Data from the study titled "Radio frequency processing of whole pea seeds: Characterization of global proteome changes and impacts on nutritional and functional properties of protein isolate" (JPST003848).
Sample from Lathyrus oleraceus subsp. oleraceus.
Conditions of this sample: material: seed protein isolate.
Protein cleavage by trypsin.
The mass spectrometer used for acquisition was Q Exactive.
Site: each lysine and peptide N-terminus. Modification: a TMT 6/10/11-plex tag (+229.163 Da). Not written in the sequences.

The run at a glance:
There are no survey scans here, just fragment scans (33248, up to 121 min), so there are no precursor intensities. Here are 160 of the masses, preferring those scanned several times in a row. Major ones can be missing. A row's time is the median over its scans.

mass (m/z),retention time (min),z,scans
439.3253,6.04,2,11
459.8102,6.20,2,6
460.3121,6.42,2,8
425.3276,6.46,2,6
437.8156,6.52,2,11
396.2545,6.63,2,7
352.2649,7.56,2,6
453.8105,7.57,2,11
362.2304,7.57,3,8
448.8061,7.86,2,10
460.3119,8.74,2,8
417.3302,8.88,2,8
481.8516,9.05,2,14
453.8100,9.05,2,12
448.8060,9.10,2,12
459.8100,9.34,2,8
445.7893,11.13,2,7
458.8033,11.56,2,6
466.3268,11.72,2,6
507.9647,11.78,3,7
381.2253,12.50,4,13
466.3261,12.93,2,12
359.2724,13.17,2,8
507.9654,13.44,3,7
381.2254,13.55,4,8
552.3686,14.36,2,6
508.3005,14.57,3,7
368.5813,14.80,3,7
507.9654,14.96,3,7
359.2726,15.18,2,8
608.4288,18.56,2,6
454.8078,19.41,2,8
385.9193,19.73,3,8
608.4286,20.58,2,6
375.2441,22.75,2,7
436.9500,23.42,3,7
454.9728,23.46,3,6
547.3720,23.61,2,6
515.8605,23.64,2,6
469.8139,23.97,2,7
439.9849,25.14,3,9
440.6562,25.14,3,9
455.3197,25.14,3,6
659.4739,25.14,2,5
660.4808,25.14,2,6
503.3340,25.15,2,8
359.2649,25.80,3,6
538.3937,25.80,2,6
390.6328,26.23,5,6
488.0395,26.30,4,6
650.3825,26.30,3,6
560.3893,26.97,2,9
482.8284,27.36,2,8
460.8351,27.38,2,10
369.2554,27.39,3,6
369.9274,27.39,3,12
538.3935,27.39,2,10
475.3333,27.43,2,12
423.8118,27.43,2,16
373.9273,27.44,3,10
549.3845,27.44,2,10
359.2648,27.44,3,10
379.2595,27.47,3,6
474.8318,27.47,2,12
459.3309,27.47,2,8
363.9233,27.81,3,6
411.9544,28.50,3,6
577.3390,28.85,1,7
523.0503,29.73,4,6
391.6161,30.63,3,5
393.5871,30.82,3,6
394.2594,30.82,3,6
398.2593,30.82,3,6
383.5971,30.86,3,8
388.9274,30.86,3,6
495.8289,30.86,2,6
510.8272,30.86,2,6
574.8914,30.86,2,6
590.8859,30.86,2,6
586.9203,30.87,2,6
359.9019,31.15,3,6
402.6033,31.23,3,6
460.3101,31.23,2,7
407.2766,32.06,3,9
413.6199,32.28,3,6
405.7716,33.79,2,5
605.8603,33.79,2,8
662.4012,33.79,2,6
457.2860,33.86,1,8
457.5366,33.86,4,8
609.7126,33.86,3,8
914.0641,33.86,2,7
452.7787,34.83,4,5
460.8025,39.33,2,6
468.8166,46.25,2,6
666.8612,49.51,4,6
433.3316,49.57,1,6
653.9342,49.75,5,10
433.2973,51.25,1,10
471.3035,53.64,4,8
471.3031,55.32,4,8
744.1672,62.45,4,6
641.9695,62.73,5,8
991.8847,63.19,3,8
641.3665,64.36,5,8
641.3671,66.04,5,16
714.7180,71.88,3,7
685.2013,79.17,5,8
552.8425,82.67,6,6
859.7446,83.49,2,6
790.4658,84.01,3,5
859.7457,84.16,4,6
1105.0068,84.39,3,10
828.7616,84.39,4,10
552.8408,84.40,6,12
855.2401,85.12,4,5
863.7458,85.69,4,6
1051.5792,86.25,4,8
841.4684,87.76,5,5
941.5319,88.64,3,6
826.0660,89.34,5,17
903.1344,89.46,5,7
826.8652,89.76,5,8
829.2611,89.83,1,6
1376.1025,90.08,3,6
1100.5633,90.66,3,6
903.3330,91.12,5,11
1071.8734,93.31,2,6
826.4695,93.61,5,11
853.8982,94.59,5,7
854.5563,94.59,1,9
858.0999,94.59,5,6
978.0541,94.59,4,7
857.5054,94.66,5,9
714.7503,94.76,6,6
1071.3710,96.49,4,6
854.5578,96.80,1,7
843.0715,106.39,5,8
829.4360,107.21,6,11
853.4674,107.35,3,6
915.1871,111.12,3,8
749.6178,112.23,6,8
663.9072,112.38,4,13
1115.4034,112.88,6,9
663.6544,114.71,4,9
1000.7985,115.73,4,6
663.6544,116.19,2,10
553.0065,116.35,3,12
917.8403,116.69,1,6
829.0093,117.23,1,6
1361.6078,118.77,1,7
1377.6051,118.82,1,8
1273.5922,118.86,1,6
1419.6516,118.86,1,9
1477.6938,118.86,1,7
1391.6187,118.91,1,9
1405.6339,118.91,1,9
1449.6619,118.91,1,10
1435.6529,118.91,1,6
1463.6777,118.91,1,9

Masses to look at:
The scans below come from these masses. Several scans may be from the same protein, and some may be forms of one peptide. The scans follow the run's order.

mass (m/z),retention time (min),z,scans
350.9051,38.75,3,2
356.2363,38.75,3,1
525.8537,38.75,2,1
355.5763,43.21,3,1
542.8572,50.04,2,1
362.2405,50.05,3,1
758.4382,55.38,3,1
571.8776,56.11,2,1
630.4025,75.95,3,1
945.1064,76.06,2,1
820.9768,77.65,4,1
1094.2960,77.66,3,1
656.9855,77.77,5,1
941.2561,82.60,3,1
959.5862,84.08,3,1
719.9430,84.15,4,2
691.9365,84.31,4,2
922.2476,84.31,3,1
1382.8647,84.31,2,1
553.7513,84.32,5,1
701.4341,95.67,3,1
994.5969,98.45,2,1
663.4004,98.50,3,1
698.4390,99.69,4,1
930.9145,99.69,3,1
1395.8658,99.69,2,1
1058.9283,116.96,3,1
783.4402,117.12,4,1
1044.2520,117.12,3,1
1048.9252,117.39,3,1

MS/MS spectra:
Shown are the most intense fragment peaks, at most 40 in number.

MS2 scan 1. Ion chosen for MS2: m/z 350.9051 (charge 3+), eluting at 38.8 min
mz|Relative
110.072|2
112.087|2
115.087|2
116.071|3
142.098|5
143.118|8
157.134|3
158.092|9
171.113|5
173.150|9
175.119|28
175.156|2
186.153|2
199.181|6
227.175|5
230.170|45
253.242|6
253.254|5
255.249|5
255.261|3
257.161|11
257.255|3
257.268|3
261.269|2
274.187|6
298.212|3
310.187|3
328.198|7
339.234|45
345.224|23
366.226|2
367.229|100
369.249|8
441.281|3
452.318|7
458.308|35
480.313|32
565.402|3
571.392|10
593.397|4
Fragment annotation: y(1) +R at 175.119; y(2) +V at 274.187; y(3) +A at 345.224; y(4) +L at 458.308; y(5) +L at 571.392; b(1) +H at 367.229; b(2) +L at 480.313; b(3) +L at 593.397; y(1)-NH3 at 158.092; y(2)-NH3 at 257.161; y(3)-NH3 at 328.198; y(4)-NH3 at 441.281; a(1) at 339.234; a(2) at 452.318; a(3) at 565.402; internal-AV-CO at 143.118; internal-AV at 171.113; internal-LL-CO at 199.181; internal-LL at 227.175; internal-LLA at 298.212; imm H at 110.072; imm R-NH3 at 112.087; cleaved tag at 230.170
Leading candidate: HLLLAVR [99%]

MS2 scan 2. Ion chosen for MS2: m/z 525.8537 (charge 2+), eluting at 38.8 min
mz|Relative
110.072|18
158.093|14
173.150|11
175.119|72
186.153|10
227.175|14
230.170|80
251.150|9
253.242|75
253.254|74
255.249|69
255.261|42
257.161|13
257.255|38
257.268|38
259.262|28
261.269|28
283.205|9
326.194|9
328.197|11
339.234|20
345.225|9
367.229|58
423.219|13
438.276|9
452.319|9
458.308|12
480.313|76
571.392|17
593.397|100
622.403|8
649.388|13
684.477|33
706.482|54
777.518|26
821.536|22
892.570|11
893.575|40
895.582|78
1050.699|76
Same neutral mass as scan 1, at another charge and at about the same time. Recurring here: scan 1's b(1), b(2), b(3), y(1), y(3), y(4) and y(5).
Fragment annotation: y(1) +R at 175.119; y(3) +AV at 345.225; y(4) +L at 458.308; y(5) +L at 571.392; y(6) +L at 684.477; b(1) +H at 367.229; b(2) +L at 480.313; b(3) +L at 593.397; b(4) +L at 706.482; b(5) +A at 777.518; y(1)-NH3 at 158.093; y(2)-NH3 at 257.161; y(3)-NH3 at 328.197; a(1) at 339.234; a(2) at 452.319; prec at 1050.699; internal-LL at 227.175; imm H at 110.072; cleaved tag at 230.170
Leading candidate: HLLLAVR [99%]

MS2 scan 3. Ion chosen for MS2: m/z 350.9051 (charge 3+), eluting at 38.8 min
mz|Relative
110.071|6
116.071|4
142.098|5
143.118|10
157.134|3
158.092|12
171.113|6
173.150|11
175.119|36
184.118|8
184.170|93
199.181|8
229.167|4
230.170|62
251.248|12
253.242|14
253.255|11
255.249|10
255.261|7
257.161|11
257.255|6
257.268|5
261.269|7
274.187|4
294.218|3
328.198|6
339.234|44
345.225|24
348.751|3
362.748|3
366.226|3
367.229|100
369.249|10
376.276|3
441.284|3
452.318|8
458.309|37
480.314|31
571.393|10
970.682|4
The same precursor as scan 1 and at about the same time. Recurring here: that scan's b(1), b(2), y(1), y(2), y(3), y(4) and y(5).
Fragment annotation: y(1) +R at 175.119; y(2) +V at 274.187; y(3) +A at 345.225; y(4) +L at 458.309; y(5) +L at 571.393; b(1) +H at 367.229; b(1)^2+ at 184.118; b(2) +L at 480.314; y(1)-NH3 at 158.092; y(2)-NH3 at 257.161; y(3)-NH3 at 328.198; y(4)-NH3 at 441.284; a(1) at 339.234; a(2) at 452.318; internal-AV-CO at 143.118; internal-AV at 171.113; imm H at 110.071; cleaved tag at 230.170
Leading candidate: HLLLAVR [99%]

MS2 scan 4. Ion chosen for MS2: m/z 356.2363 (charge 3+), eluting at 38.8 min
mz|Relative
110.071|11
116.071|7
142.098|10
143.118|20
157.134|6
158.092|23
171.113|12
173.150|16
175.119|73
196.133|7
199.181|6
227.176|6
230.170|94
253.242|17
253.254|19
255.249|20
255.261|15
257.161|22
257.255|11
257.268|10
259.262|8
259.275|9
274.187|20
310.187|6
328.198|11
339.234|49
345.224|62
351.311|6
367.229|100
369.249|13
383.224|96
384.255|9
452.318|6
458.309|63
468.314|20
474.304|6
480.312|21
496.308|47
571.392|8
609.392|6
Relative to scan 1, this peptide measures about 15.99 Da heavier. The peaks in common include that scan's y(1), y(2), y(3), y(4) and y(5). Moved by the same mass: that scan's b(1) to 383.224, b(2) to 496.308, b(3) to 609.392.
Fragment annotation: y(1) +R at 175.119; y(2) +V at 274.187; y(3) +A at 345.224; y(4) +L at 458.309; y(5) +L at 571.392; b(1) +H[+15.9949] at 383.224; b(2) +L at 496.308; b(3) +L at 609.392; y(1)-NH3 at 158.092; y(2)-NH3 at 257.161; y(3)-NH3 at 328.198; a(2) at 468.314; internal-AV-CO at 143.118; internal-AV at 171.113; internal-LL-CO at 199.181; internal-LL at 227.176; imm H at 110.071; cleaved tag at 230.170
Leading candidate: H[+15.9949]LLLAVR [75%]

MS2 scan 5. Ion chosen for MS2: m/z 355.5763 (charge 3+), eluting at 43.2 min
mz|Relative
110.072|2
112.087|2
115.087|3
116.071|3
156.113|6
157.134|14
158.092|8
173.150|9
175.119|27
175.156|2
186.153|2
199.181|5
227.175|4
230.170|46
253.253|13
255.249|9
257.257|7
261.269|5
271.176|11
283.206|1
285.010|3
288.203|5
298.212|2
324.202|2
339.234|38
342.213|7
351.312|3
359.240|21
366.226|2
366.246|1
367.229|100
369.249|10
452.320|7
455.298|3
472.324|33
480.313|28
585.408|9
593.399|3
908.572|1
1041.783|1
Fragment annotation: y(1) +R at 175.119; y(2) +I at 288.203; y(3) +A at 359.240; y(4) +L at 472.324; y(5) +L at 585.408; b(1) +H at 367.229; b(2) +L at 480.313; b(3) +L at 593.399; y(1)-NH3 at 158.092; y(2)-NH3 at 271.176; y(3)-NH3 at 342.213; y(4)-NH3 at 455.298; a(1) at 339.234; a(2) at 452.320; internal-LL-CO at 199.181; internal-LL at 227.175; internal-LLA at 298.212; imm H at 110.072; imm R-NH3 at 112.087; cleaved tag at 230.170
Leading candidate: HLLLAIR [98%]

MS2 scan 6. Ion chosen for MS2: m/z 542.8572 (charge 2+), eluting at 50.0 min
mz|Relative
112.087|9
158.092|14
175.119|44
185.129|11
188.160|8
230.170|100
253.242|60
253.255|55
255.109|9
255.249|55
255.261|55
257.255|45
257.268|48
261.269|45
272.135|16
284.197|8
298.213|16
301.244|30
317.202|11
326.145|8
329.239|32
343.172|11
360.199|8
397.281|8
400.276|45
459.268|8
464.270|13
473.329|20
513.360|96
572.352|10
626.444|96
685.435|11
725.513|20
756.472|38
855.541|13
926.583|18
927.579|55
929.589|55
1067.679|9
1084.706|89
Fragment annotation: y(1) +R at 175.119; y(3) +AN at 360.199; y(4) +V at 459.268; y(5) +L at 572.352; y(6) +L at 685.435; y(7) +A at 756.472; b(1) +V at 329.239; b(2) +A at 400.276; b(3) +L at 513.360; b(4) +L at 626.444; b(5) +V at 725.513; y(1)-NH3 at 158.092; y(2)-NH3 at 272.135; y(3)-NH3 at 343.172; a(1) at 301.244; prec at 1084.706; internal-LVA at 284.197; internal-ALL at 298.213; internal-ALLV at 397.281; imm R-NH3 at 112.087; cleaved tag at 230.170
Leading candidate: VALLVANR [99%]

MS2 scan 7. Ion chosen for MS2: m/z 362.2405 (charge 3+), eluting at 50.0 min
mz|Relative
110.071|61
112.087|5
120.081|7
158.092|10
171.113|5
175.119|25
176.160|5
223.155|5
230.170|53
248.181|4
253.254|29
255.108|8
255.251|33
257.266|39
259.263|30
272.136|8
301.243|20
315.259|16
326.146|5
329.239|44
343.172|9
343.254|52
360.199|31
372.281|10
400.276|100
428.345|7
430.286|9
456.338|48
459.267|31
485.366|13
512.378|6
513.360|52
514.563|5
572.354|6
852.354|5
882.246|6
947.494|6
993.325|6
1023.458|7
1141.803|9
Same neutral mass as scan 6, in a different charge state and at about the same time. Recurring here: that scan's b(1), b(2), b(3), y(1), y(3), y(4) and y(5).
Fragment annotation: y(1) +R at 175.119; y(3) +AN at 360.199; y(4) +V at 459.267; y(5) +L at 572.354; b(1) +V at 329.239; b(2) +A at 400.276; b(3) +L at 513.360; y(1)-NH3 at 158.092; y(2)-NH3 at 272.136; y(3)-NH3 at 343.172; a(1) at 301.243; a(2) at 372.281; a(3) at 485.366; internal-VA at 171.113; imm R-NH3 at 112.087; cleaved tag at 230.170
Leading candidate: VALLVANR [99%]

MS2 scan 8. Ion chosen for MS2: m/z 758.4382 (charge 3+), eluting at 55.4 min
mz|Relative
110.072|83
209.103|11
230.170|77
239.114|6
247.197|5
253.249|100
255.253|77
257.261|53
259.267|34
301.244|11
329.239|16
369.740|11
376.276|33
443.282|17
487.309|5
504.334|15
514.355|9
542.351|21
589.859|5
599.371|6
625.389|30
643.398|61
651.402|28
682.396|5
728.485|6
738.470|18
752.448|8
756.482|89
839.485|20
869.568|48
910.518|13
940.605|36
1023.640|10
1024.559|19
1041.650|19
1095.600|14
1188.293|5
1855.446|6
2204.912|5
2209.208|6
Fragment annotation: y(1) +K at 376.276; y(2) +Q at 504.334; y(3) +F at 651.402; y(4) +T at 752.448; y(5) +S at 839.485; y(6) +A at 910.518; y(7) +N at 1024.559; y(8) +A at 1095.600; b(1) +V at 329.239; b(2) +N at 443.282; b(3) +V at 542.351; b(4) +T at 643.398; b(5) +I at 756.482; b(6) +I at 869.568; b(7) +A at 940.605; b(8) +T at 1041.650; b(9)^2+ +H at 589.859; b(11)^2+ +AN at 682.396; y(2)-NH3 at 487.309; b(5)-H2O at 738.470; b(8)-H2O at 1023.640; a(1) at 301.244; a(3) at 514.355; a(5) at 728.485; internal-HA at 209.103; internal-TH at 239.114; imm H at 110.072; cleaved tag at 230.170
Leading candidate: VNVTIIATHANASTFQK [99%]

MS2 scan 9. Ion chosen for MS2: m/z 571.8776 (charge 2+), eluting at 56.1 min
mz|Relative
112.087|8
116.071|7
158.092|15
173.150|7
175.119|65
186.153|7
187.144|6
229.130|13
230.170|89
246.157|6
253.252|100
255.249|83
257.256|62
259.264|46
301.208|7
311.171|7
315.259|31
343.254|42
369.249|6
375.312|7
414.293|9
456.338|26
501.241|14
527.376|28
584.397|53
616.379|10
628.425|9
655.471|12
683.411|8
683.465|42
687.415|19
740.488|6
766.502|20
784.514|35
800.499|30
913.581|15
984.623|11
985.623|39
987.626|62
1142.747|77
Fragment annotation: y(1) +R at 175.119; y(2) +A at 246.157; y(6) at 616.379; y(7) +A at 687.415; y(8) +L at 800.499; b(1) +L at 343.254; b(2) +L at 456.338; b(3) +A at 527.376; b(4) +G at 584.397; b(5) +V at 683.465; b(6) +T at 784.514; y(1)-NH3 at 158.092; y(2)-NH3 at 229.130; b(6)-H2O at 766.502; a(1) at 315.259; a(5) at 655.471; prec at 1142.747; imm R-NH3 at 112.087; cleaved tag at 230.170
Leading candidate: LLAGVTIAR [99%]

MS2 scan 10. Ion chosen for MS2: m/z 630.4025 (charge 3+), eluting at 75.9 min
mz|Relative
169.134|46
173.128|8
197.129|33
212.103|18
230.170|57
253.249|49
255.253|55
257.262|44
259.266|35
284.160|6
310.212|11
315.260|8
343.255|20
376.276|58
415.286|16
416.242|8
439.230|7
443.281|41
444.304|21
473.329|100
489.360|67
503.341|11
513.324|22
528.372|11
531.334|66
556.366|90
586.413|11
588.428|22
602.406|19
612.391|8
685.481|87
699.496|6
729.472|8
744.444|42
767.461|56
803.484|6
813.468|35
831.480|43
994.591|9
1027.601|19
Fragment annotation: y(1) +K at 376.276; y(2) +P at 473.329; y(3) +L at 586.413; y(4) +L at 699.496; b(3) +GGV at 443.281; b(4) +L at 556.366; b(6) +PN at 767.461; b(8) +IN at 994.591; a(3) at 415.286; a(4) at 528.372; internal-VLP at 310.212; internal-PNIN at 439.230; cleaved tag at 230.170
Leading candidate: GGVLPNINPVLLPK [99%]

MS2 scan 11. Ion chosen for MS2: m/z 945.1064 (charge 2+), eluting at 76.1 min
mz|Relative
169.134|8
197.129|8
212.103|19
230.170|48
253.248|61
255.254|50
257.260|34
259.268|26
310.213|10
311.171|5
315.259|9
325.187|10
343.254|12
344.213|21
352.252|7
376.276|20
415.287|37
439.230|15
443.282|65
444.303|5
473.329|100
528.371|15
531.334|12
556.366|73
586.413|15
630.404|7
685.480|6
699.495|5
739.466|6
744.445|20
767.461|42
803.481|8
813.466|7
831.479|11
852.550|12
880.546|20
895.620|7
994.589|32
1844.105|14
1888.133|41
The same neutral mass as scan 10, in a different charge state and at about the same time. Recurring here: that scan's b(3), b(4), b(6), b(8), y(1), y(2), y(3) and y(4).
Fragment annotation: y(1) +K at 376.276; y(2) +P at 473.329; y(3) +L at 586.413; y(4) +L at 699.495; y(6) +PV at 895.620; b(2) +GG at 344.213; b(3) +V at 443.282; b(4) +L at 556.366; b(6) +PN at 767.461; b(7) +I at 880.546; b(8) +N at 994.589; a(3) at 415.287; a(4) at 528.371; a(6) at 739.466; a(7) at 852.550; internal-PV-CO at 169.134; internal-PV at 197.129; internal-PN at 212.103; internal-VLP at 310.213; internal-NPV at 311.171; internal-LPN at 325.187; internal-PNIN at 439.230; cleaved tag at 230.170
Leading candidate: GGVLPNINPVLLPK [99%]

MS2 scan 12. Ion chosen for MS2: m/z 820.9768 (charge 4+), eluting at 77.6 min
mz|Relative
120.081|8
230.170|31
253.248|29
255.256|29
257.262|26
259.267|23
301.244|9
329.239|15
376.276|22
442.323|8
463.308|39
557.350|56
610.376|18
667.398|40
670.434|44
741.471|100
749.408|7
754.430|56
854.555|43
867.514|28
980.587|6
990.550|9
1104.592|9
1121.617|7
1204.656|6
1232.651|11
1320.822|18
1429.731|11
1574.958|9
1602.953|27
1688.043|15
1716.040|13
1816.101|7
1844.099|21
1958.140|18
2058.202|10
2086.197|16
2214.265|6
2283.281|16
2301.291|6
Fragment annotation: y(1) +K at 376.276; y(2) +S at 463.308; y(3) +F at 610.376; y(4) +G at 667.398; y(5) +S at 754.430; y(6) +L at 867.514; b(1) +V at 329.239; b(2) +L at 442.323; b(3) +D at 557.350; b(4) +L at 670.434; b(5) +A at 741.471; b(6) +I at 854.555; b(10) at 1320.822; b(13) +PGQ at 1602.953; b(14) +I at 1716.040; b(15) +Q at 1844.099; b(16) +N at 1958.140; b(17) +Q at 2086.197; b(18) +Q at 2214.265; b(19) +S at 2301.291; b(19)-H2O at 2283.281; a(1) at 301.244; a(13) at 1574.958; a(14) at 1688.043; a(15) at 1816.101; a(17) at 2058.202; imm F at 120.081; cleaved tag at 230.170
Leading candidate: VLDLAIPVNRPGQIQNQQSILSGFSK [99%]

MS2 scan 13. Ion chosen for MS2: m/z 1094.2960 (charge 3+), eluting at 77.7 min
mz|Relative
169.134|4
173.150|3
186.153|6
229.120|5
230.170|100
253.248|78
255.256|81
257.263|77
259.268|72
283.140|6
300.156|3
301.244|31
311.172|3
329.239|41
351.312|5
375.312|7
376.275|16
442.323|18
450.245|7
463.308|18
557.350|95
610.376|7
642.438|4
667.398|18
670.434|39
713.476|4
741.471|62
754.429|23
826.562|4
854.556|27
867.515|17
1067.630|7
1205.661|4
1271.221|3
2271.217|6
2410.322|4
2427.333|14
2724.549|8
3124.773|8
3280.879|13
The same neutral mass as scan 12, at another charge and at about the same time. Shared peaks include scan 12's b(5), b(6), y(1), y(2), y(3), y(4), y(5) and y(6).
Fragment annotation: y(1) +K at 376.275; y(2) +S at 463.308; y(3) +F at 610.376; y(4) +G at 667.398; y(5) +S at 754.429; y(6) +L at 867.515; y(8) +SI at 1067.630; y(20) at 2427.333; y(23) +LAI at 2724.549; b(1) +V at 329.239; b(2) +L at 442.323; b(3) +D at 557.350; b(4) +L at 670.434; b(5) +A at 741.471; b(6) +I at 854.556; y(20)-NH3 at 2410.322; y(20)-NH3^2+ at 1205.661; a(1) at 301.244; a(4) at 642.438; a(5) at 713.476; a(6) at 826.562; prec at 3280.879; internal-LD at 229.120; internal-PGQ at 283.140; internal-DLA at 300.156; internal-PVN at 311.172; cleaved tag at 230.170
Leading candidate: VLDLAIPVNRPGQIQNQQSILSGFSK [99%]

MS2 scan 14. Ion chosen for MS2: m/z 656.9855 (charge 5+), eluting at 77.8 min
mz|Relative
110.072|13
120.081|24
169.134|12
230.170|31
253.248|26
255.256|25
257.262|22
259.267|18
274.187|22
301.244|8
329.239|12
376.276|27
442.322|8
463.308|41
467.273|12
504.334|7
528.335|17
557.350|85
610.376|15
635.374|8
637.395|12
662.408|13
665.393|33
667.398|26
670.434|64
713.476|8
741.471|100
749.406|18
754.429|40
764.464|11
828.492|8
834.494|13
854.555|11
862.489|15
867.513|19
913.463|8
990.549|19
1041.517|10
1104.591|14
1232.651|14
The same neutral mass as scan 12, at another charge and at about the same time. Recurring here: that scan's b(5), b(6), y(1), y(2), y(3), y(4), y(5) and y(6).
Fragment annotation: y(1) +K at 376.276; y(2) +S at 463.308; y(3) +F at 610.376; y(4) +G at 667.398; y(5) +S at 754.429; y(6) +L at 867.513; b(1) +V at 329.239; b(2) +L at 442.322; b(3) +D at 557.350; b(4) +L at 670.434; b(5) +A at 741.471; b(6) +I at 854.555; a(1) at 301.244; a(5) at 713.476; internal-PVNR at 467.273; imm F at 120.081; cleaved tag at 230.170
Leading candidate: VLDLAIPVNRPGQIQNQQSILSGFSK [90%]

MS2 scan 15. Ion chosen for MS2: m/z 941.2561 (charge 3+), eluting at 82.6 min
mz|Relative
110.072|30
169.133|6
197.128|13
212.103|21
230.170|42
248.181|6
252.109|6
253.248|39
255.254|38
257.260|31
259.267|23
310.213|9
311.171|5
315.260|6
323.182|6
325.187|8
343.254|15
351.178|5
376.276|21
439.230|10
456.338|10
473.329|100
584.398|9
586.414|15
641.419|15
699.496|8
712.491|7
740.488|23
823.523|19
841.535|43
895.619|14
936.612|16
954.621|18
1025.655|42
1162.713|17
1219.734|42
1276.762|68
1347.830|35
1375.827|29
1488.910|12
Against scan 11, the neutral mass is about 932.55 Da heavier. Recurring here: scan 11's y(1), y(2), y(3), y(4) and y(6). Shifted by that mass: scan 11's b(2) to 1276.762 (b(11) here), b(3) to 1375.827 (b(12) here), b(4) to 1488.910 (b(13) here).
Fragment annotation: y(1) +K at 376.276; y(2) +P at 473.329; y(3) +L at 586.414; y(4) +L at 699.496; y(6) +PV at 895.619; b(1) +L at 343.254; b(2) +L at 456.338; b(3) +Q at 584.398; b(4) +G at 641.419; b(5) +V at 740.488; b(6) +T at 841.535; b(7) +I at 954.621; b(8) +A at 1025.655; b(9) +H at 1162.713; b(10) +G at 1219.734; b(11) +G at 1276.762; b(12) +V at 1375.827; b(13) +L at 1488.910; b(6)-H2O at 823.523; b(7)-H2O at 936.612; a(1) at 315.260; a(5) at 712.491; a(12) at 1347.830; internal-PV-CO at 169.133; internal-PV at 197.128; internal-PN at 212.103; internal-HGG at 252.109; internal-VLP at 310.213; internal-NPV at 311.171; internal-LPN at 325.187; internal-HGGV at 351.178; internal-PNIN at 439.230; imm H at 110.072; cleaved tag at 230.170
Leading candidate: LLQGVTIAHGGVLPNINPVLLPK [99%]

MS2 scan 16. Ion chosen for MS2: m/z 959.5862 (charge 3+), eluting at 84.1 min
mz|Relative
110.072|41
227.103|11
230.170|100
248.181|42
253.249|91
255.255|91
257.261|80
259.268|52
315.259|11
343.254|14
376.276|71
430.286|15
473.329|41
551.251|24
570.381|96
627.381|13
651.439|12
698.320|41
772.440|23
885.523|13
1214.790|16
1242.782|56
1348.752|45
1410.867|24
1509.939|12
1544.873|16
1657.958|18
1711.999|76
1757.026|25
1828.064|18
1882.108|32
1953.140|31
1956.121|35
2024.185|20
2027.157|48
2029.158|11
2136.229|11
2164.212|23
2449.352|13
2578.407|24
Fragment annotation: y(1) +K at 376.276; y(2) +P at 473.329; y(3) +P at 570.381; b(1) +L at 343.254; b(2) +S at 430.286; b(5) +VNE at 772.440; b(6) +L at 885.523; b(7) +K at 1242.782; b(9) +PA at 1410.867; b(10) +V at 1509.939; b(12) +SD at 1711.999; b(14) +IG at 1882.108; b(15) +A at 1953.140; b(16) +A at 2024.185; a(1) at 315.259; a(7) at 1214.790; cleaved tag at 230.170
Leading candidate: LSVNELKPAVSDIGAALGLPPK [99%]

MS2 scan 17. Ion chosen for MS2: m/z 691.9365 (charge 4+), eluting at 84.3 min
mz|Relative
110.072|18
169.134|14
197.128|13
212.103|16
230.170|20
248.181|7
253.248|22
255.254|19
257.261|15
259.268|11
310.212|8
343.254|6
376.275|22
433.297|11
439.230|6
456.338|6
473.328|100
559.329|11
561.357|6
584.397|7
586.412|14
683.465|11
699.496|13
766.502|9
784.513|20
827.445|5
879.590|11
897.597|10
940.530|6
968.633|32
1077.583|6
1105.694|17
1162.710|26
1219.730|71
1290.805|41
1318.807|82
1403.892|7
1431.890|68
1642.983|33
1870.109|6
Compared with scan 11, the neutral mass is about 875.52 Da heavier. Recurring here: scan 11's y(1), y(2), y(3) and y(4). Shifted by that mass: scan 11's b(2) to 1219.730 (b(11) here), b(3) to 1318.807 (b(12) here), b(4) to 1431.890 (b(13) here), b(6) to 1642.983 (b(15) here), b(8) to 1870.109 (b(17) here).
Fragment annotation: y(1) +K at 376.275; y(2) +P at 473.328; y(3) +L at 586.412; y(4) +L at 699.496; b(1) +L at 343.254; b(2) +L at 456.338; b(4) +AG at 584.397; b(5) +V at 683.465; b(6) +T at 784.513; b(7) +I at 897.597; b(8) +A at 968.633; b(9) +H at 1105.694; b(10) +G at 1162.710; b(11) +G at 1219.730; b(12) +V at 1318.807; b(13) +L at 1431.890; b(15) +PN at 1642.983; b(17) +IN at 1870.109; b(6)-H2O at 766.502; b(7)-H2O at 879.590; a(12) at 1290.805; a(13) at 1403.892; internal-PV-CO at 169.134; internal-PV at 197.128; internal-PN at 212.103; internal-VLP at 310.212; internal-PNIN at 439.230; imm H at 110.072; cleaved tag at 230.170
Leading candidate: LLAGVTIAHGGVLPNINPVLLPK [99%]

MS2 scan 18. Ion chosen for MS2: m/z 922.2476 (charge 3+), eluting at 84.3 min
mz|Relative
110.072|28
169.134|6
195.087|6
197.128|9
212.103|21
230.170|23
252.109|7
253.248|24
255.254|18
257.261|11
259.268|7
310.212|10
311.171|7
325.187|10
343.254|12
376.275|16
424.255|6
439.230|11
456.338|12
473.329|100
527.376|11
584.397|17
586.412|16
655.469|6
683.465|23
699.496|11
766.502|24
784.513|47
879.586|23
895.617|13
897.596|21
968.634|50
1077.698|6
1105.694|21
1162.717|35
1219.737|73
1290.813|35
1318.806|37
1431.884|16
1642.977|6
Same neutral mass as scan 17, in a different charge state and at about the same time. Shared peaks include scan 17's b(11), b(12), b(13), b(15), y(1), y(2), y(3) and y(4).
Fragment annotation: y(1) +K at 376.275; y(2) +P at 473.329; y(3) +L at 586.412; y(4) +L at 699.496; y(6) +PV at 895.617; b(1) +L at 343.254; b(2) +L at 456.338; b(3) +A at 527.376; b(4) +G at 584.397; b(5) +V at 683.465; b(6) +T at 784.513; b(7) +I at 897.596; b(8) +A at 968.634; b(9) +H at 1105.694; b(10) +G at 1162.717; b(11) +G at 1219.737; b(12) +V at 1318.806; b(13) +L at 1431.884; b(15) +PN at 1642.977; b(6)-H2O at 766.502; b(7)-H2O at 879.586; a(5) at 655.469; a(9) at 1077.698; a(12) at 1290.813; internal-PV-CO at 169.134; internal-HG at 195.087; internal-PV at 197.128; internal-PN at 212.103; internal-HGG at 252.109; internal-VLP at 310.212; internal-NPV at 311.171; internal-LPN at 325.187; internal-VLPN at 424.255; internal-PNIN at 439.230; imm H at 110.072; cleaved tag at 230.170
Leading candidate: LLAGVTIAHGGVLPNINPVLLPK [99%]

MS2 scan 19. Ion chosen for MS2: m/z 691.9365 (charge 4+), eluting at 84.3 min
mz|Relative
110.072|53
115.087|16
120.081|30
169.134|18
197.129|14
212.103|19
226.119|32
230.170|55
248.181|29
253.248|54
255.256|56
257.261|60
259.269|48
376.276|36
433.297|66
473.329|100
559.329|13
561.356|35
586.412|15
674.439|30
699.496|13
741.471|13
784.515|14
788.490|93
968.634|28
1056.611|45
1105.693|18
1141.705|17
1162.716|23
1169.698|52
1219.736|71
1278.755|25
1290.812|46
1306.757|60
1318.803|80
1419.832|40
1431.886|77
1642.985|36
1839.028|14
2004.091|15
Same precursor as scan 17 and at about the same time. Shared peaks include scan 17's b(11), b(12), b(13), b(15), y(1), y(2), y(3) and y(4).
Fragment annotation: y(1) +K at 376.276; y(2) +P at 473.329; y(3) +L at 586.412; y(4) +L at 699.496; b(6) at 784.515; b(8) +IA at 968.634; b(9) +H at 1105.693; b(10) +G at 1162.716; b(11) +G at 1219.736; b(12) +V at 1318.803; b(13) +L at 1431.886; b(15) +PN at 1642.985; a(12) at 1290.812; imm H at 110.072; cleaved tag at 230.170
Leading candidate: LLAGVTIAHGGVLPNINPVLLPK [99%]

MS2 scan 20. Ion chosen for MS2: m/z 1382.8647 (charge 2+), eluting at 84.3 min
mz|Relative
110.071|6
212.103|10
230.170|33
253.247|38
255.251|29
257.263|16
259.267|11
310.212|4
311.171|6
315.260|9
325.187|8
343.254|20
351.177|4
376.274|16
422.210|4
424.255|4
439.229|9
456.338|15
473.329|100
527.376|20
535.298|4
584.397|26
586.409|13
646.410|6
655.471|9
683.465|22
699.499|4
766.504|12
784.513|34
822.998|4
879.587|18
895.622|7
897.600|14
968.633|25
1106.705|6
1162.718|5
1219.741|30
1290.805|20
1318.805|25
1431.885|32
The same neutral mass as scan 17, in a different charge state and at about the same time. Shared peaks include scan 17's b(10), b(11), b(12), b(13), y(1), y(2), y(3) and y(4).
Fragment annotation: y(1) +K at 376.274; y(2) +P at 473.329; y(3) +L at 586.409; y(4) +L at 699.499; y(6) +PV at 895.622; b(1) +L at 343.254; b(2) +L at 456.338; b(3) +A at 527.376; b(4) +G at 584.397; b(5) +V at 683.465; b(6) +T at 784.513; b(7) +I at 897.600; b(8) +A at 968.633; b(10) +HG at 1162.718; b(11) +G at 1219.741; b(12) +V at 1318.805; b(13) +L at 1431.885; b(6)-H2O at 766.504; b(7)-H2O at 879.587; a(1) at 315.260; a(5) at 655.471; a(12) at 1290.805; internal-PN at 212.103; internal-VLP at 310.212; internal-NPV at 311.171; internal-LPN at 325.187; internal-HGGV at 351.177; internal-VLPN at 424.255; internal-PNIN at 439.229; imm H at 110.071; cleaved tag at 230.170
Leading candidate: LLAGVTIAHGGVLPNINPVLLPK [99%]

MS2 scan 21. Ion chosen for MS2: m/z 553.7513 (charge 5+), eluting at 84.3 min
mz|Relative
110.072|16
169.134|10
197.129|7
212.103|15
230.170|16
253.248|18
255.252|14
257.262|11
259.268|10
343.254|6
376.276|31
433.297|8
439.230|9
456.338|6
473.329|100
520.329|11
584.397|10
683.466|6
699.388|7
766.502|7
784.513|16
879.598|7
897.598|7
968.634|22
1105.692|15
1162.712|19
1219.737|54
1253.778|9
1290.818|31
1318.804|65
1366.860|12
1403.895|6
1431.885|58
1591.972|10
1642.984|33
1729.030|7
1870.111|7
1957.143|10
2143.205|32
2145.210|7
The same neutral mass as scan 18, in a different charge state and at about the same time. Shared peaks include scan 18's b(9), b(10), b(11), b(12), b(13), b(15), y(1) and y(2).
Fragment annotation: y(1) +K at 376.276; y(2) +P at 473.329; b(1) +L at 343.254; b(2) +L at 456.338; b(4) +AG at 584.397; b(5) +V at 683.466; b(6) +T at 784.513; b(7) +I at 897.598; b(8) +A at 968.634; b(9) +H at 1105.692; b(10) +G at 1162.712; b(11) +G at 1219.737; b(12) +V at 1318.804; b(13) +L at 1431.885; b(15) +PN at 1642.984; b(17) +IN at 1870.111; b(6)-H2O at 766.502; a(12) at 1290.818; a(13) at 1403.895; internal-PV-CO at 169.134; internal-PV at 197.129; internal-PN at 212.103; internal-PNIN at 439.230; imm H at 110.072; cleaved tag at 230.170
Leading candidate: LLAGVTIAHGGVLPNINPVLLPK [99%]

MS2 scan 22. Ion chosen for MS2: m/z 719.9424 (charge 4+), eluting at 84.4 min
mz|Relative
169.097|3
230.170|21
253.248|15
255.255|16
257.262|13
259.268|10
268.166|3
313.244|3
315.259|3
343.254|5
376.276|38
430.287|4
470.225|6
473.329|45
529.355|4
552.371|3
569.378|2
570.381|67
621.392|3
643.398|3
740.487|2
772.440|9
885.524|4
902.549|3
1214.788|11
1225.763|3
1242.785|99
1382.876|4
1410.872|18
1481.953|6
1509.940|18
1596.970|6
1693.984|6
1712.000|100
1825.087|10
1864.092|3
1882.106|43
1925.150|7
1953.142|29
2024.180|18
The same neutral mass as scan 16, in a different charge state and at about the same time. Recurring here: scan 16's b(10), b(12), b(14), b(15), b(16), y(1), y(2) and y(3).
Fragment annotation: y(1) +K at 376.276; y(2) +P at 473.329; y(3) +P at 570.381; y(5) +GL at 740.487; b(1) +L at 343.254; b(2) +S at 430.287; b(3) +V at 529.355; b(4) +N at 643.398; b(5) +E at 772.440; b(6) +L at 885.524; b(7) +K at 1242.785; b(9) +PA at 1410.872; b(10) +V at 1509.940; b(11) +S at 1596.970; b(12) +D at 1712.000; b(13) +I at 1825.087; b(14) +G at 1882.106; b(15) +A at 1953.142; b(16) +A at 2024.180; y(3)-H2O at 552.371; b(7)-NH3 at 1225.763; b(12)-H2O at 1693.984; b(14)-H2O at 1864.092; a(1) at 315.259; a(7) at 1214.788; a(9) at 1382.876; a(10) at 1481.953; a(15) at 1925.150; internal-PA at 169.097; internal-PAV at 268.166; internal-PAVSD at 470.225; cleaved tag at 230.170
Leading candidate: LSVNELKPAVSDIGAALGLPPK [99%]

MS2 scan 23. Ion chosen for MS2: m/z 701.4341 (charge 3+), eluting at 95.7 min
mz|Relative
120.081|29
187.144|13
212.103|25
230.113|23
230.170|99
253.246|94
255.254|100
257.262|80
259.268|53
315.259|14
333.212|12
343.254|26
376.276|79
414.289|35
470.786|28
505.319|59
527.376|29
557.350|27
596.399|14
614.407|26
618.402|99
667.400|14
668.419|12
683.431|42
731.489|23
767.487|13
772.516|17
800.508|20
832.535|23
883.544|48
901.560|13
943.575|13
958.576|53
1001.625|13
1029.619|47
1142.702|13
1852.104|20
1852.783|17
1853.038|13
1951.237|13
Fragment annotation: y(1) +K at 376.276; y(2) +E at 505.319; y(3) +L at 618.402; y(4) +L at 731.489; y(5) +T at 832.535; b(1) +L at 343.254; b(2) +A at 414.289; b(3) +I at 527.376; b(4) +S at 614.407; b(6) +SV at 800.508; b(7) +T at 901.560; b(8) +G at 958.576; b(9) +A at 1029.619; b(10) +L at 1142.702; y(6)-NH3 at 943.575; b(4)-H2O at 596.399; b(5)-H2O at 683.431; b(7)-H2O at 883.544; a(1) at 315.259; a(6) at 772.516; a(9) at 1001.625; internal-QT-H2O at 212.103; internal-QT at 230.113; cleaved tag at 230.170
Leading candidate: LAISSVTGALQTLLEK [99%]

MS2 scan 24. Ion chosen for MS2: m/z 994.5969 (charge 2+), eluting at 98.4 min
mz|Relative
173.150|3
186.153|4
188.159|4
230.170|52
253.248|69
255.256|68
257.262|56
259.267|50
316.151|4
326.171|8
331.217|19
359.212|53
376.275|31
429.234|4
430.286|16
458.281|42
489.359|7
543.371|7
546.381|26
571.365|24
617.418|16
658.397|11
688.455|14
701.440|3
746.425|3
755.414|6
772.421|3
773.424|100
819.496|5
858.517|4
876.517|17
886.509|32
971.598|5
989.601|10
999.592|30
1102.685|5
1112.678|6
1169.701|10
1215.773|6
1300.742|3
Fragment annotation: y(1) +K at 376.275; y(2) +L at 489.359; y(3) +G at 546.381; y(4) +A at 617.418; y(5) +A at 688.455; y(6) +M at 819.496; y(7) +G at 876.517; y(8) +L at 989.601; y(9) +L at 1102.685; y(10) +I at 1215.773; b(1) +E at 359.212; b(2) +V at 458.281; b(3) +L at 571.365; b(4) +S at 658.397; b(5) +D at 773.424; b(6) +I at 886.509; b(7) +L at 999.592; b(8) +L at 1112.678; b(9) +G at 1169.701; b(10) +M at 1300.742; b(5)-H2O at 755.414; a(1) at 331.217; a(2) at 430.286; a(3) at 543.371; a(6) at 858.517; a(7) at 971.598; internal-LSD at 316.151; internal-LSDI at 429.234; cleaved tag at 230.170
Leading candidate: EVLSDILLGMAAGLK [99%]

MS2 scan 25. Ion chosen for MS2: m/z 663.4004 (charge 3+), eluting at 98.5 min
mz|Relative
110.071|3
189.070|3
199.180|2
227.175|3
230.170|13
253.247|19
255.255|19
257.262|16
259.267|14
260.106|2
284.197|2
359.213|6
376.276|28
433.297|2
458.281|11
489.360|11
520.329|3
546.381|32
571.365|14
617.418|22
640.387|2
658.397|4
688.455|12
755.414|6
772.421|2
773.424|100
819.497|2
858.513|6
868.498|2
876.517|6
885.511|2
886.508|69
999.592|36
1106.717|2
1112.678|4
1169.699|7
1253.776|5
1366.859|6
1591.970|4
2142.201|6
Same neutral mass as scan 24, in a different charge state and at about the same time. The peaks in common include that scan's b(9), y(1), y(2), y(3), y(4), y(5), y(6) and y(7).
Fragment annotation: y(1) +K at 376.276; y(2) +L at 489.360; y(3) +G at 546.381; y(4) +A at 617.418; y(5) +A at 688.455; y(6) +M at 819.497; y(7) +G at 876.517; b(1) +E at 359.213; b(2) +V at 458.281; b(3) +L at 571.365; b(4) +S at 658.397; b(5) +D at 773.424; b(6) +I at 886.508; b(7) +L at 999.592; b(8) +L at 1112.678; b(9) +G at 1169.699; b(4)-H2O at 640.387; b(5)-H2O at 755.414; b(6)-H2O at 868.498; a(6) at 858.513; internal-GM at 189.070; internal-IL-CO at 199.180; internal-IL at 227.175; internal-GMA at 260.106; internal-LLG at 284.197; cleaved tag at 230.170
Leading candidate: EVLSDILLGMAAGLK [99%]

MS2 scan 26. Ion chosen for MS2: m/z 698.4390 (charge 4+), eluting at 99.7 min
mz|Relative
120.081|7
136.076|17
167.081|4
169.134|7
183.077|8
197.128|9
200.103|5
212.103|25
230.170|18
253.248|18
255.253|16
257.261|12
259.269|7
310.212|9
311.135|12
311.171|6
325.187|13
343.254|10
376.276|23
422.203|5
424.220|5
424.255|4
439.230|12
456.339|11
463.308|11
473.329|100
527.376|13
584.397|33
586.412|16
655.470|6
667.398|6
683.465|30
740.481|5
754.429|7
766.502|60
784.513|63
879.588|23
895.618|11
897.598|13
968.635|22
Against scan 11, this peptide measures about 901.53 Da heavier. Shared peaks include that scan's y(1), y(2), y(3) and y(6).
Fragment annotation: y(1) +K at 376.276; y(2) +P at 473.329; y(3) +L at 586.412; y(6) +PVL at 895.618; b(1) +L at 343.254; b(2) +L at 456.339; b(3) +A at 527.376; b(4) +G at 584.397; b(5) +V at 683.465; b(6) +T at 784.513; b(7) +I at 897.598; b(8) +A at 968.635; b(6)-H2O at 766.502; b(7)-H2O at 879.588; a(5) at 655.470; internal-PV-CO at 169.134; internal-PV at 197.128; internal-PN at 212.103; internal-VLP at 310.212; internal-NPV at 311.171; internal-LPN at 325.187; internal-VLPN at 424.255; internal-PNIN at 439.230; imm Y at 136.076; cleaved tag at 230.170
Leading candidate: LLAGVTIAYGGVLPNINPVLLPK [99%]

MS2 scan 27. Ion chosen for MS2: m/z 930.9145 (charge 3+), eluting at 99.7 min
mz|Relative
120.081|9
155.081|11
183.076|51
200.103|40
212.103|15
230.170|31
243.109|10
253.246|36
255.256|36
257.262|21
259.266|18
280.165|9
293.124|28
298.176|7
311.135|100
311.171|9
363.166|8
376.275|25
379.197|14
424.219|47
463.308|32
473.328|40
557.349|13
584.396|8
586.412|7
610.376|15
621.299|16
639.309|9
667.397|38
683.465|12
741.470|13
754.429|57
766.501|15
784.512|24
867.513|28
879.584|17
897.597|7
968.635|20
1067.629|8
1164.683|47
The same neutral mass as scan 26, at another charge and at about the same time. Shared peaks include scan 26's b(4), b(5), b(6), b(7), b(8), y(1), y(2) and y(3).
Fragment annotation: y(1) +K at 376.275; y(2) +P at 473.328; y(3) +L at 586.412; b(4) at 584.396; b(5) +V at 683.465; b(6) +T at 784.512; b(7) +I at 897.597; b(8) +A at 968.635; b(6)-H2O at 766.501; b(7)-H2O at 879.584; cleaved tag at 230.170
Leading candidate: LLAGVTIAYGGVLPNINPVLLPK [90%]

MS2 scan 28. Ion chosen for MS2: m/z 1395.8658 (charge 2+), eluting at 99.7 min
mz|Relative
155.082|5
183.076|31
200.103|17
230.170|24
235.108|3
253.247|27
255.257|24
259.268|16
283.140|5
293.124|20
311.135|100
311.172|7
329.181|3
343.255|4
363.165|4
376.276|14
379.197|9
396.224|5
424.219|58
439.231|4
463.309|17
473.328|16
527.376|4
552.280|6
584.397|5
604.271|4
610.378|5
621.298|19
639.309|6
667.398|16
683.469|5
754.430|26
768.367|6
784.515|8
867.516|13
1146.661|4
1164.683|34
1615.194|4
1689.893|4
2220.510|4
Same neutral mass as scan 27, in a different charge state and at about the same time. Shared peaks include that scan's b(4), b(5), b(6), y(1) and y(2).
Fragment annotation: y(1) +K at 376.276; y(2) +P at 473.328; b(1) +L at 343.255; b(3) +LA at 527.376; b(4) +G at 584.397; b(5) +V at 683.469; b(6) +T at 784.515; cleaved tag at 230.170
Leading candidate: LLAGVTIAYGGVLPNINPVLLPK [90%]

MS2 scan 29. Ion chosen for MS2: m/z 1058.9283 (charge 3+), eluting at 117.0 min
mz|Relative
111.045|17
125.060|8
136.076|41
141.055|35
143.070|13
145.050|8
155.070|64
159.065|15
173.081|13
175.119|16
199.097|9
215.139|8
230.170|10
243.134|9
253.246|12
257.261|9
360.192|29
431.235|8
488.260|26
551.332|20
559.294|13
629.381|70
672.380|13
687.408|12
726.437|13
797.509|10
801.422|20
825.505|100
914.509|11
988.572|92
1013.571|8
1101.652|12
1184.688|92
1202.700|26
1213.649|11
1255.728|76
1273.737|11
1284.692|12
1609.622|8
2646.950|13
Fragment annotation: y(1) +R at 175.119; y(4) +NAA at 431.235; y(5) +G at 488.260; y(6) +A at 559.294; y(7) +L at 672.380; y(8) +E at 801.422; y(9) +L at 914.509; y(10) +V at 1013.571; y(12) +AE at 1213.649; y(13) +A at 1284.692; b(5) at 629.381; b(6) +P at 726.437; b(7) +V at 825.505; b(8) +Y at 988.572; b(9) +L at 1101.652; b(10) +T at 1202.700; b(11) +A at 1273.737; b(10)-H2O at 1184.688; b(11)-H2O at 1255.728; a(7) at 797.509; internal-LT at 215.139; internal-LE at 243.134; internal-PVY at 360.192; imm Y at 136.076; cleaved tag at 230.170
Leading candidate: LGTGAPVYLTAVLEYLAAEVLELAGNAAR [99%]

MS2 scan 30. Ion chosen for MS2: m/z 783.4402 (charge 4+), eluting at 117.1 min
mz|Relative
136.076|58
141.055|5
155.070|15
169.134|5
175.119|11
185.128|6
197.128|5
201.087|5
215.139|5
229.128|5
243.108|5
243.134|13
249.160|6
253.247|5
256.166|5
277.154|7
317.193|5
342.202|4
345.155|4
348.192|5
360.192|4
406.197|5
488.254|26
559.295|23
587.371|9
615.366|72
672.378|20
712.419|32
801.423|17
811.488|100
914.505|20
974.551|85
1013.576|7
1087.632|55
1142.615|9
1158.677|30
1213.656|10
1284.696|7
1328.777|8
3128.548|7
Fragment annotation: y(1) +R at 175.119; y(3) +AA at 317.193; y(5) +GN at 488.254; y(6) +A at 559.295; y(7) +L at 672.378; y(8) +E at 801.423; y(9) +L at 914.505; y(10) +V at 1013.576; y(11) +E at 1142.615; y(12) +A at 1213.656; y(13) +A at 1284.696; b(5) at 615.366; b(6) +P at 712.419; b(7) +V at 811.488; b(8) +Y at 974.551; b(9) +L at 1087.632; b(10) +A at 1158.677; b(12) +AV at 1328.777; y(2)-NH3 at 229.128; a(5) at 587.371; internal-PV-CO at 169.134; internal-LA at 185.128; internal-PV at 197.128; internal-AE at 201.087; internal-LE-CO at 215.139; internal-AGN at 243.108; internal-LE at 243.134; internal-YL-CO at 249.160; internal-LAA at 256.166; internal-YL at 277.154; internal-VLE at 342.202; internal-YLA at 348.192; internal-PVY at 360.192; internal-LEY at 406.197; imm Y at 136.076
Leading candidate: VGTGAPVYLAAVLEYLAAEVLELAGNAAR [99%]

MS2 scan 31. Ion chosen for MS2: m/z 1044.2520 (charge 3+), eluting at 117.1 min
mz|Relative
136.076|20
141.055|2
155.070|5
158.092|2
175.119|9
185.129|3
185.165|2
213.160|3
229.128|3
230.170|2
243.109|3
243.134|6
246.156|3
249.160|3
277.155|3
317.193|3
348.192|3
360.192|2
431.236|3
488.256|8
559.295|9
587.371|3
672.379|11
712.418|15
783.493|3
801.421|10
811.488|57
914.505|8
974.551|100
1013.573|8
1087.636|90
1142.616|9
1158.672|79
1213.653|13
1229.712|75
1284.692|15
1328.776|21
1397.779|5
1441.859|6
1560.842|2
Same neutral mass as scan 30, at another charge and at about the same time. Shared peaks include that scan's y(6), y(7), y(8), y(9), y(10), y(11), y(12) and y(13).
Fragment annotation: y(1) +R at 175.119; y(2) +A at 246.156; y(3) +A at 317.193; y(4) +N at 431.236; y(5) +G at 488.256; y(6) +A at 559.295; y(7) +L at 672.379; y(8) +E at 801.421; y(9) +L at 914.505; y(10) +V at 1013.573; y(11) +E at 1142.616; y(12) +A at 1213.653; y(13) +A at 1284.692; y(14) +L at 1397.779; y(15) +Y at 1560.842; b(6) at 712.418; b(7) +V at 811.488; b(8) +Y at 974.551; b(9) +L at 1087.636; b(10) +A at 1158.672; b(11) +A at 1229.712; b(12) +V at 1328.776; b(13) +L at 1441.859; y(1)-NH3 at 158.092; y(2)-NH3 at 229.128; a(7) at 783.493; internal-LA at 185.129; internal-VL-CO at 185.165; internal-VL at 213.160; internal-AGN at 243.109; internal-LE at 243.134; internal-YL-CO at 249.160; internal-YL at 277.155; internal-YLA at 348.192; internal-PVY at 360.192; imm Y at 136.076; cleaved tag at 230.170
Leading candidate: VGTGAPVYLAAVLEYLAAEVLELAGNAAR [99%]

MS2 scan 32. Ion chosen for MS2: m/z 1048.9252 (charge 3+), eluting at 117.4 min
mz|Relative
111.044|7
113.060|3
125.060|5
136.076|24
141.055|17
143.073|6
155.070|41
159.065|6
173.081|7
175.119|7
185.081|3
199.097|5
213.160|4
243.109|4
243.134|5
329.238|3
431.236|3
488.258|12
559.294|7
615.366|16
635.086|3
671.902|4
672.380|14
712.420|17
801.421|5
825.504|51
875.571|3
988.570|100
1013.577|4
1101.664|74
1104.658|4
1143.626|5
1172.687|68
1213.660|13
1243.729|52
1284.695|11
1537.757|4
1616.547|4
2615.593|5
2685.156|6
Fragment annotation: y(1) +R at 175.119; y(4) +NAA at 431.236; y(5) +G at 488.258; y(6) +A at 559.294; y(7) +L at 672.380; y(8) +E at 801.421; y(10) +VL at 1013.577; y(12) +AE at 1213.660; y(13) +A at 1284.695; b(1) +V at 329.238; b(5) at 615.366; b(6) +P at 712.420; b(7) +I at 825.504; b(8) +Y at 988.570; b(9) +L at 1101.664; b(10) +A at 1172.687; b(11) +A at 1243.729; internal-VL at 213.160; internal-AGN at 243.109; internal-LE at 243.134; imm Y at 136.076
Leading candidate: VGTGAPIYLAAVLEYLAAEVLELAGNAAR [99%]

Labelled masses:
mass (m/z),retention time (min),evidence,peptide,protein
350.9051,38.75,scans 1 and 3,HLLLAVR,Histone H2A.1 (P25470)
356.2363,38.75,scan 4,H[+15.9949]LLLAVR (uncertain),"Histone H2A.1 (P25470), if the peptide is right"
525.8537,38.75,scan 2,HLLLAVR,Histone H2A.1 (P25470)
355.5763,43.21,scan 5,HLLLAIR,a variant or close relative of Histone H2A.1 (P25470)
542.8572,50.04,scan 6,VALLVANR,EF-hand domain-containing protein (A0A9D4VT33)
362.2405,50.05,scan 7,VALLVANR,EF-hand domain-containing protein (A0A9D4VT33)
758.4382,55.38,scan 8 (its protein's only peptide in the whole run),VNVTIIATHANASTFQK,Soyasapogenol B glucuronide galactosyltransferase (A0A9D4Y1Q5) (rests on one peptide)
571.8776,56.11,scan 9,LLAGVTIAR,a variant or close relative of Histone H2A.1 (P25470)
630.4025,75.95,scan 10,GGVLPNINPVLLPK,Histone H2A.1 (P25470)
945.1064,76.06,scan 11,GGVLPNINPVLLPK,Histone H2A.1 (P25470)
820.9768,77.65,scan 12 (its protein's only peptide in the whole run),VLDLAIPVNRPGQIQNQQSILSGFSK,Cupin type-1 domain-containing protein (A0A9D4WKA7) (rests on one peptide)
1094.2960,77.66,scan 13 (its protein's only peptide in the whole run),VLDLAIPVNRPGQIQNQQSILSGFSK,Cupin type-1 domain-containing protein (A0A9D4WKA7) (rests on one peptide)
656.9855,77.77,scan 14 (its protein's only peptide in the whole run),VLDLAIPVNRPGQIQNQQSILSGFSK,Cupin type-1 domain-containing protein (A0A9D4WKA7) (rests on one peptide)
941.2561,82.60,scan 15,LLQGVTIAHGGVLPNINPVLLPK,a variant or close relative of Histone H2A.1 (P25470)
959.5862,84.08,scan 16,LSVNELKPAVSDIGAALGLPPK,EF-hand domain-containing protein (A0A9D4VT33)
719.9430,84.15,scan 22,LSVNELKPAVSDIGAALGLPPK,EF-hand domain-containing protein (A0A9D4VT33)
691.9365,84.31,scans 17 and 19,LLAGVTIAHGGVLPNINPVLLPK,a variant or close relative of Histone H2A.1 (P25470)
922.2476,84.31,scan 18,LLAGVTIAHGGVLPNINPVLLPK,a variant or close relative of Histone H2A.1 (P25470)
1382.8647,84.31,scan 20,LLAGVTIAHGGVLPNINPVLLPK,a variant or close relative of Histone H2A.1 (P25470)
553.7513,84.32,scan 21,LLAGVTIAHGGVLPNINPVLLPK,a variant or close relative of Histone H2A.1 (P25470)
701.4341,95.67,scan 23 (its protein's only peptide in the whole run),LAISSVTGALQTLLEK,GDSL esterase/lipase (A0A9D4XEG2) (rests on one peptide)
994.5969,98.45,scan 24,EVLSDILLGMAAGLK,EF-hand domain-containing protein (A0A9D4VT33)
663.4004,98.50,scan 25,EVLSDILLGMAAGLK,EF-hand domain-containing protein (A0A9D4VT33)
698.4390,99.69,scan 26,LLAGVTIAYGGVLPNINPVLLPK,Histone H2A.1 (P25470)
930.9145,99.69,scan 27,LLAGVTIAYGGVLPNINPVLLPK,Histone H2A.1 (P25470)
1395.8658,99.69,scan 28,LLAGVTIAYGGVLPNINPVLLPK,Histone H2A.1 (P25470)
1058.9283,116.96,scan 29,LGTGAPVYLTAVLEYLAAEVLELAGNAAR,a variant or close relative of Histone H2A.1 (P25470)
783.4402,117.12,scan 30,VGTGAPVYLAAVLEYLAAEVLELAGNAAR,Histone H2A.1 (P25470)
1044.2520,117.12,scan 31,VGTGAPVYLAAVLEYLAAEVLELAGNAAR,Histone H2A.1 (P25470)
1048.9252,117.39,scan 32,VGTGAPIYLAAVLEYLAAEVLELAGNAAR,a variant or close relative of Histone H2A.1 (P25470)

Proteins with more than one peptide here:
- Scans 1, 2, 3, 5, 9, 10, 11, 15, 17, 18, 19, 20, 21, 26, 27, 28, 29, 30, 31 and 32: 10 peptides of Histone H2A.1 (P25470) or of its close relatives. Scan 4 may belong here too.
- Scans 6, 7, 16, 22, 24 and 25: 3 peptides of EF-hand domain-containing protein (KIW84_074077, A0A9D4VT33). These scans cover residues 46-67, 99-113 and 212-219 of its 369 residues.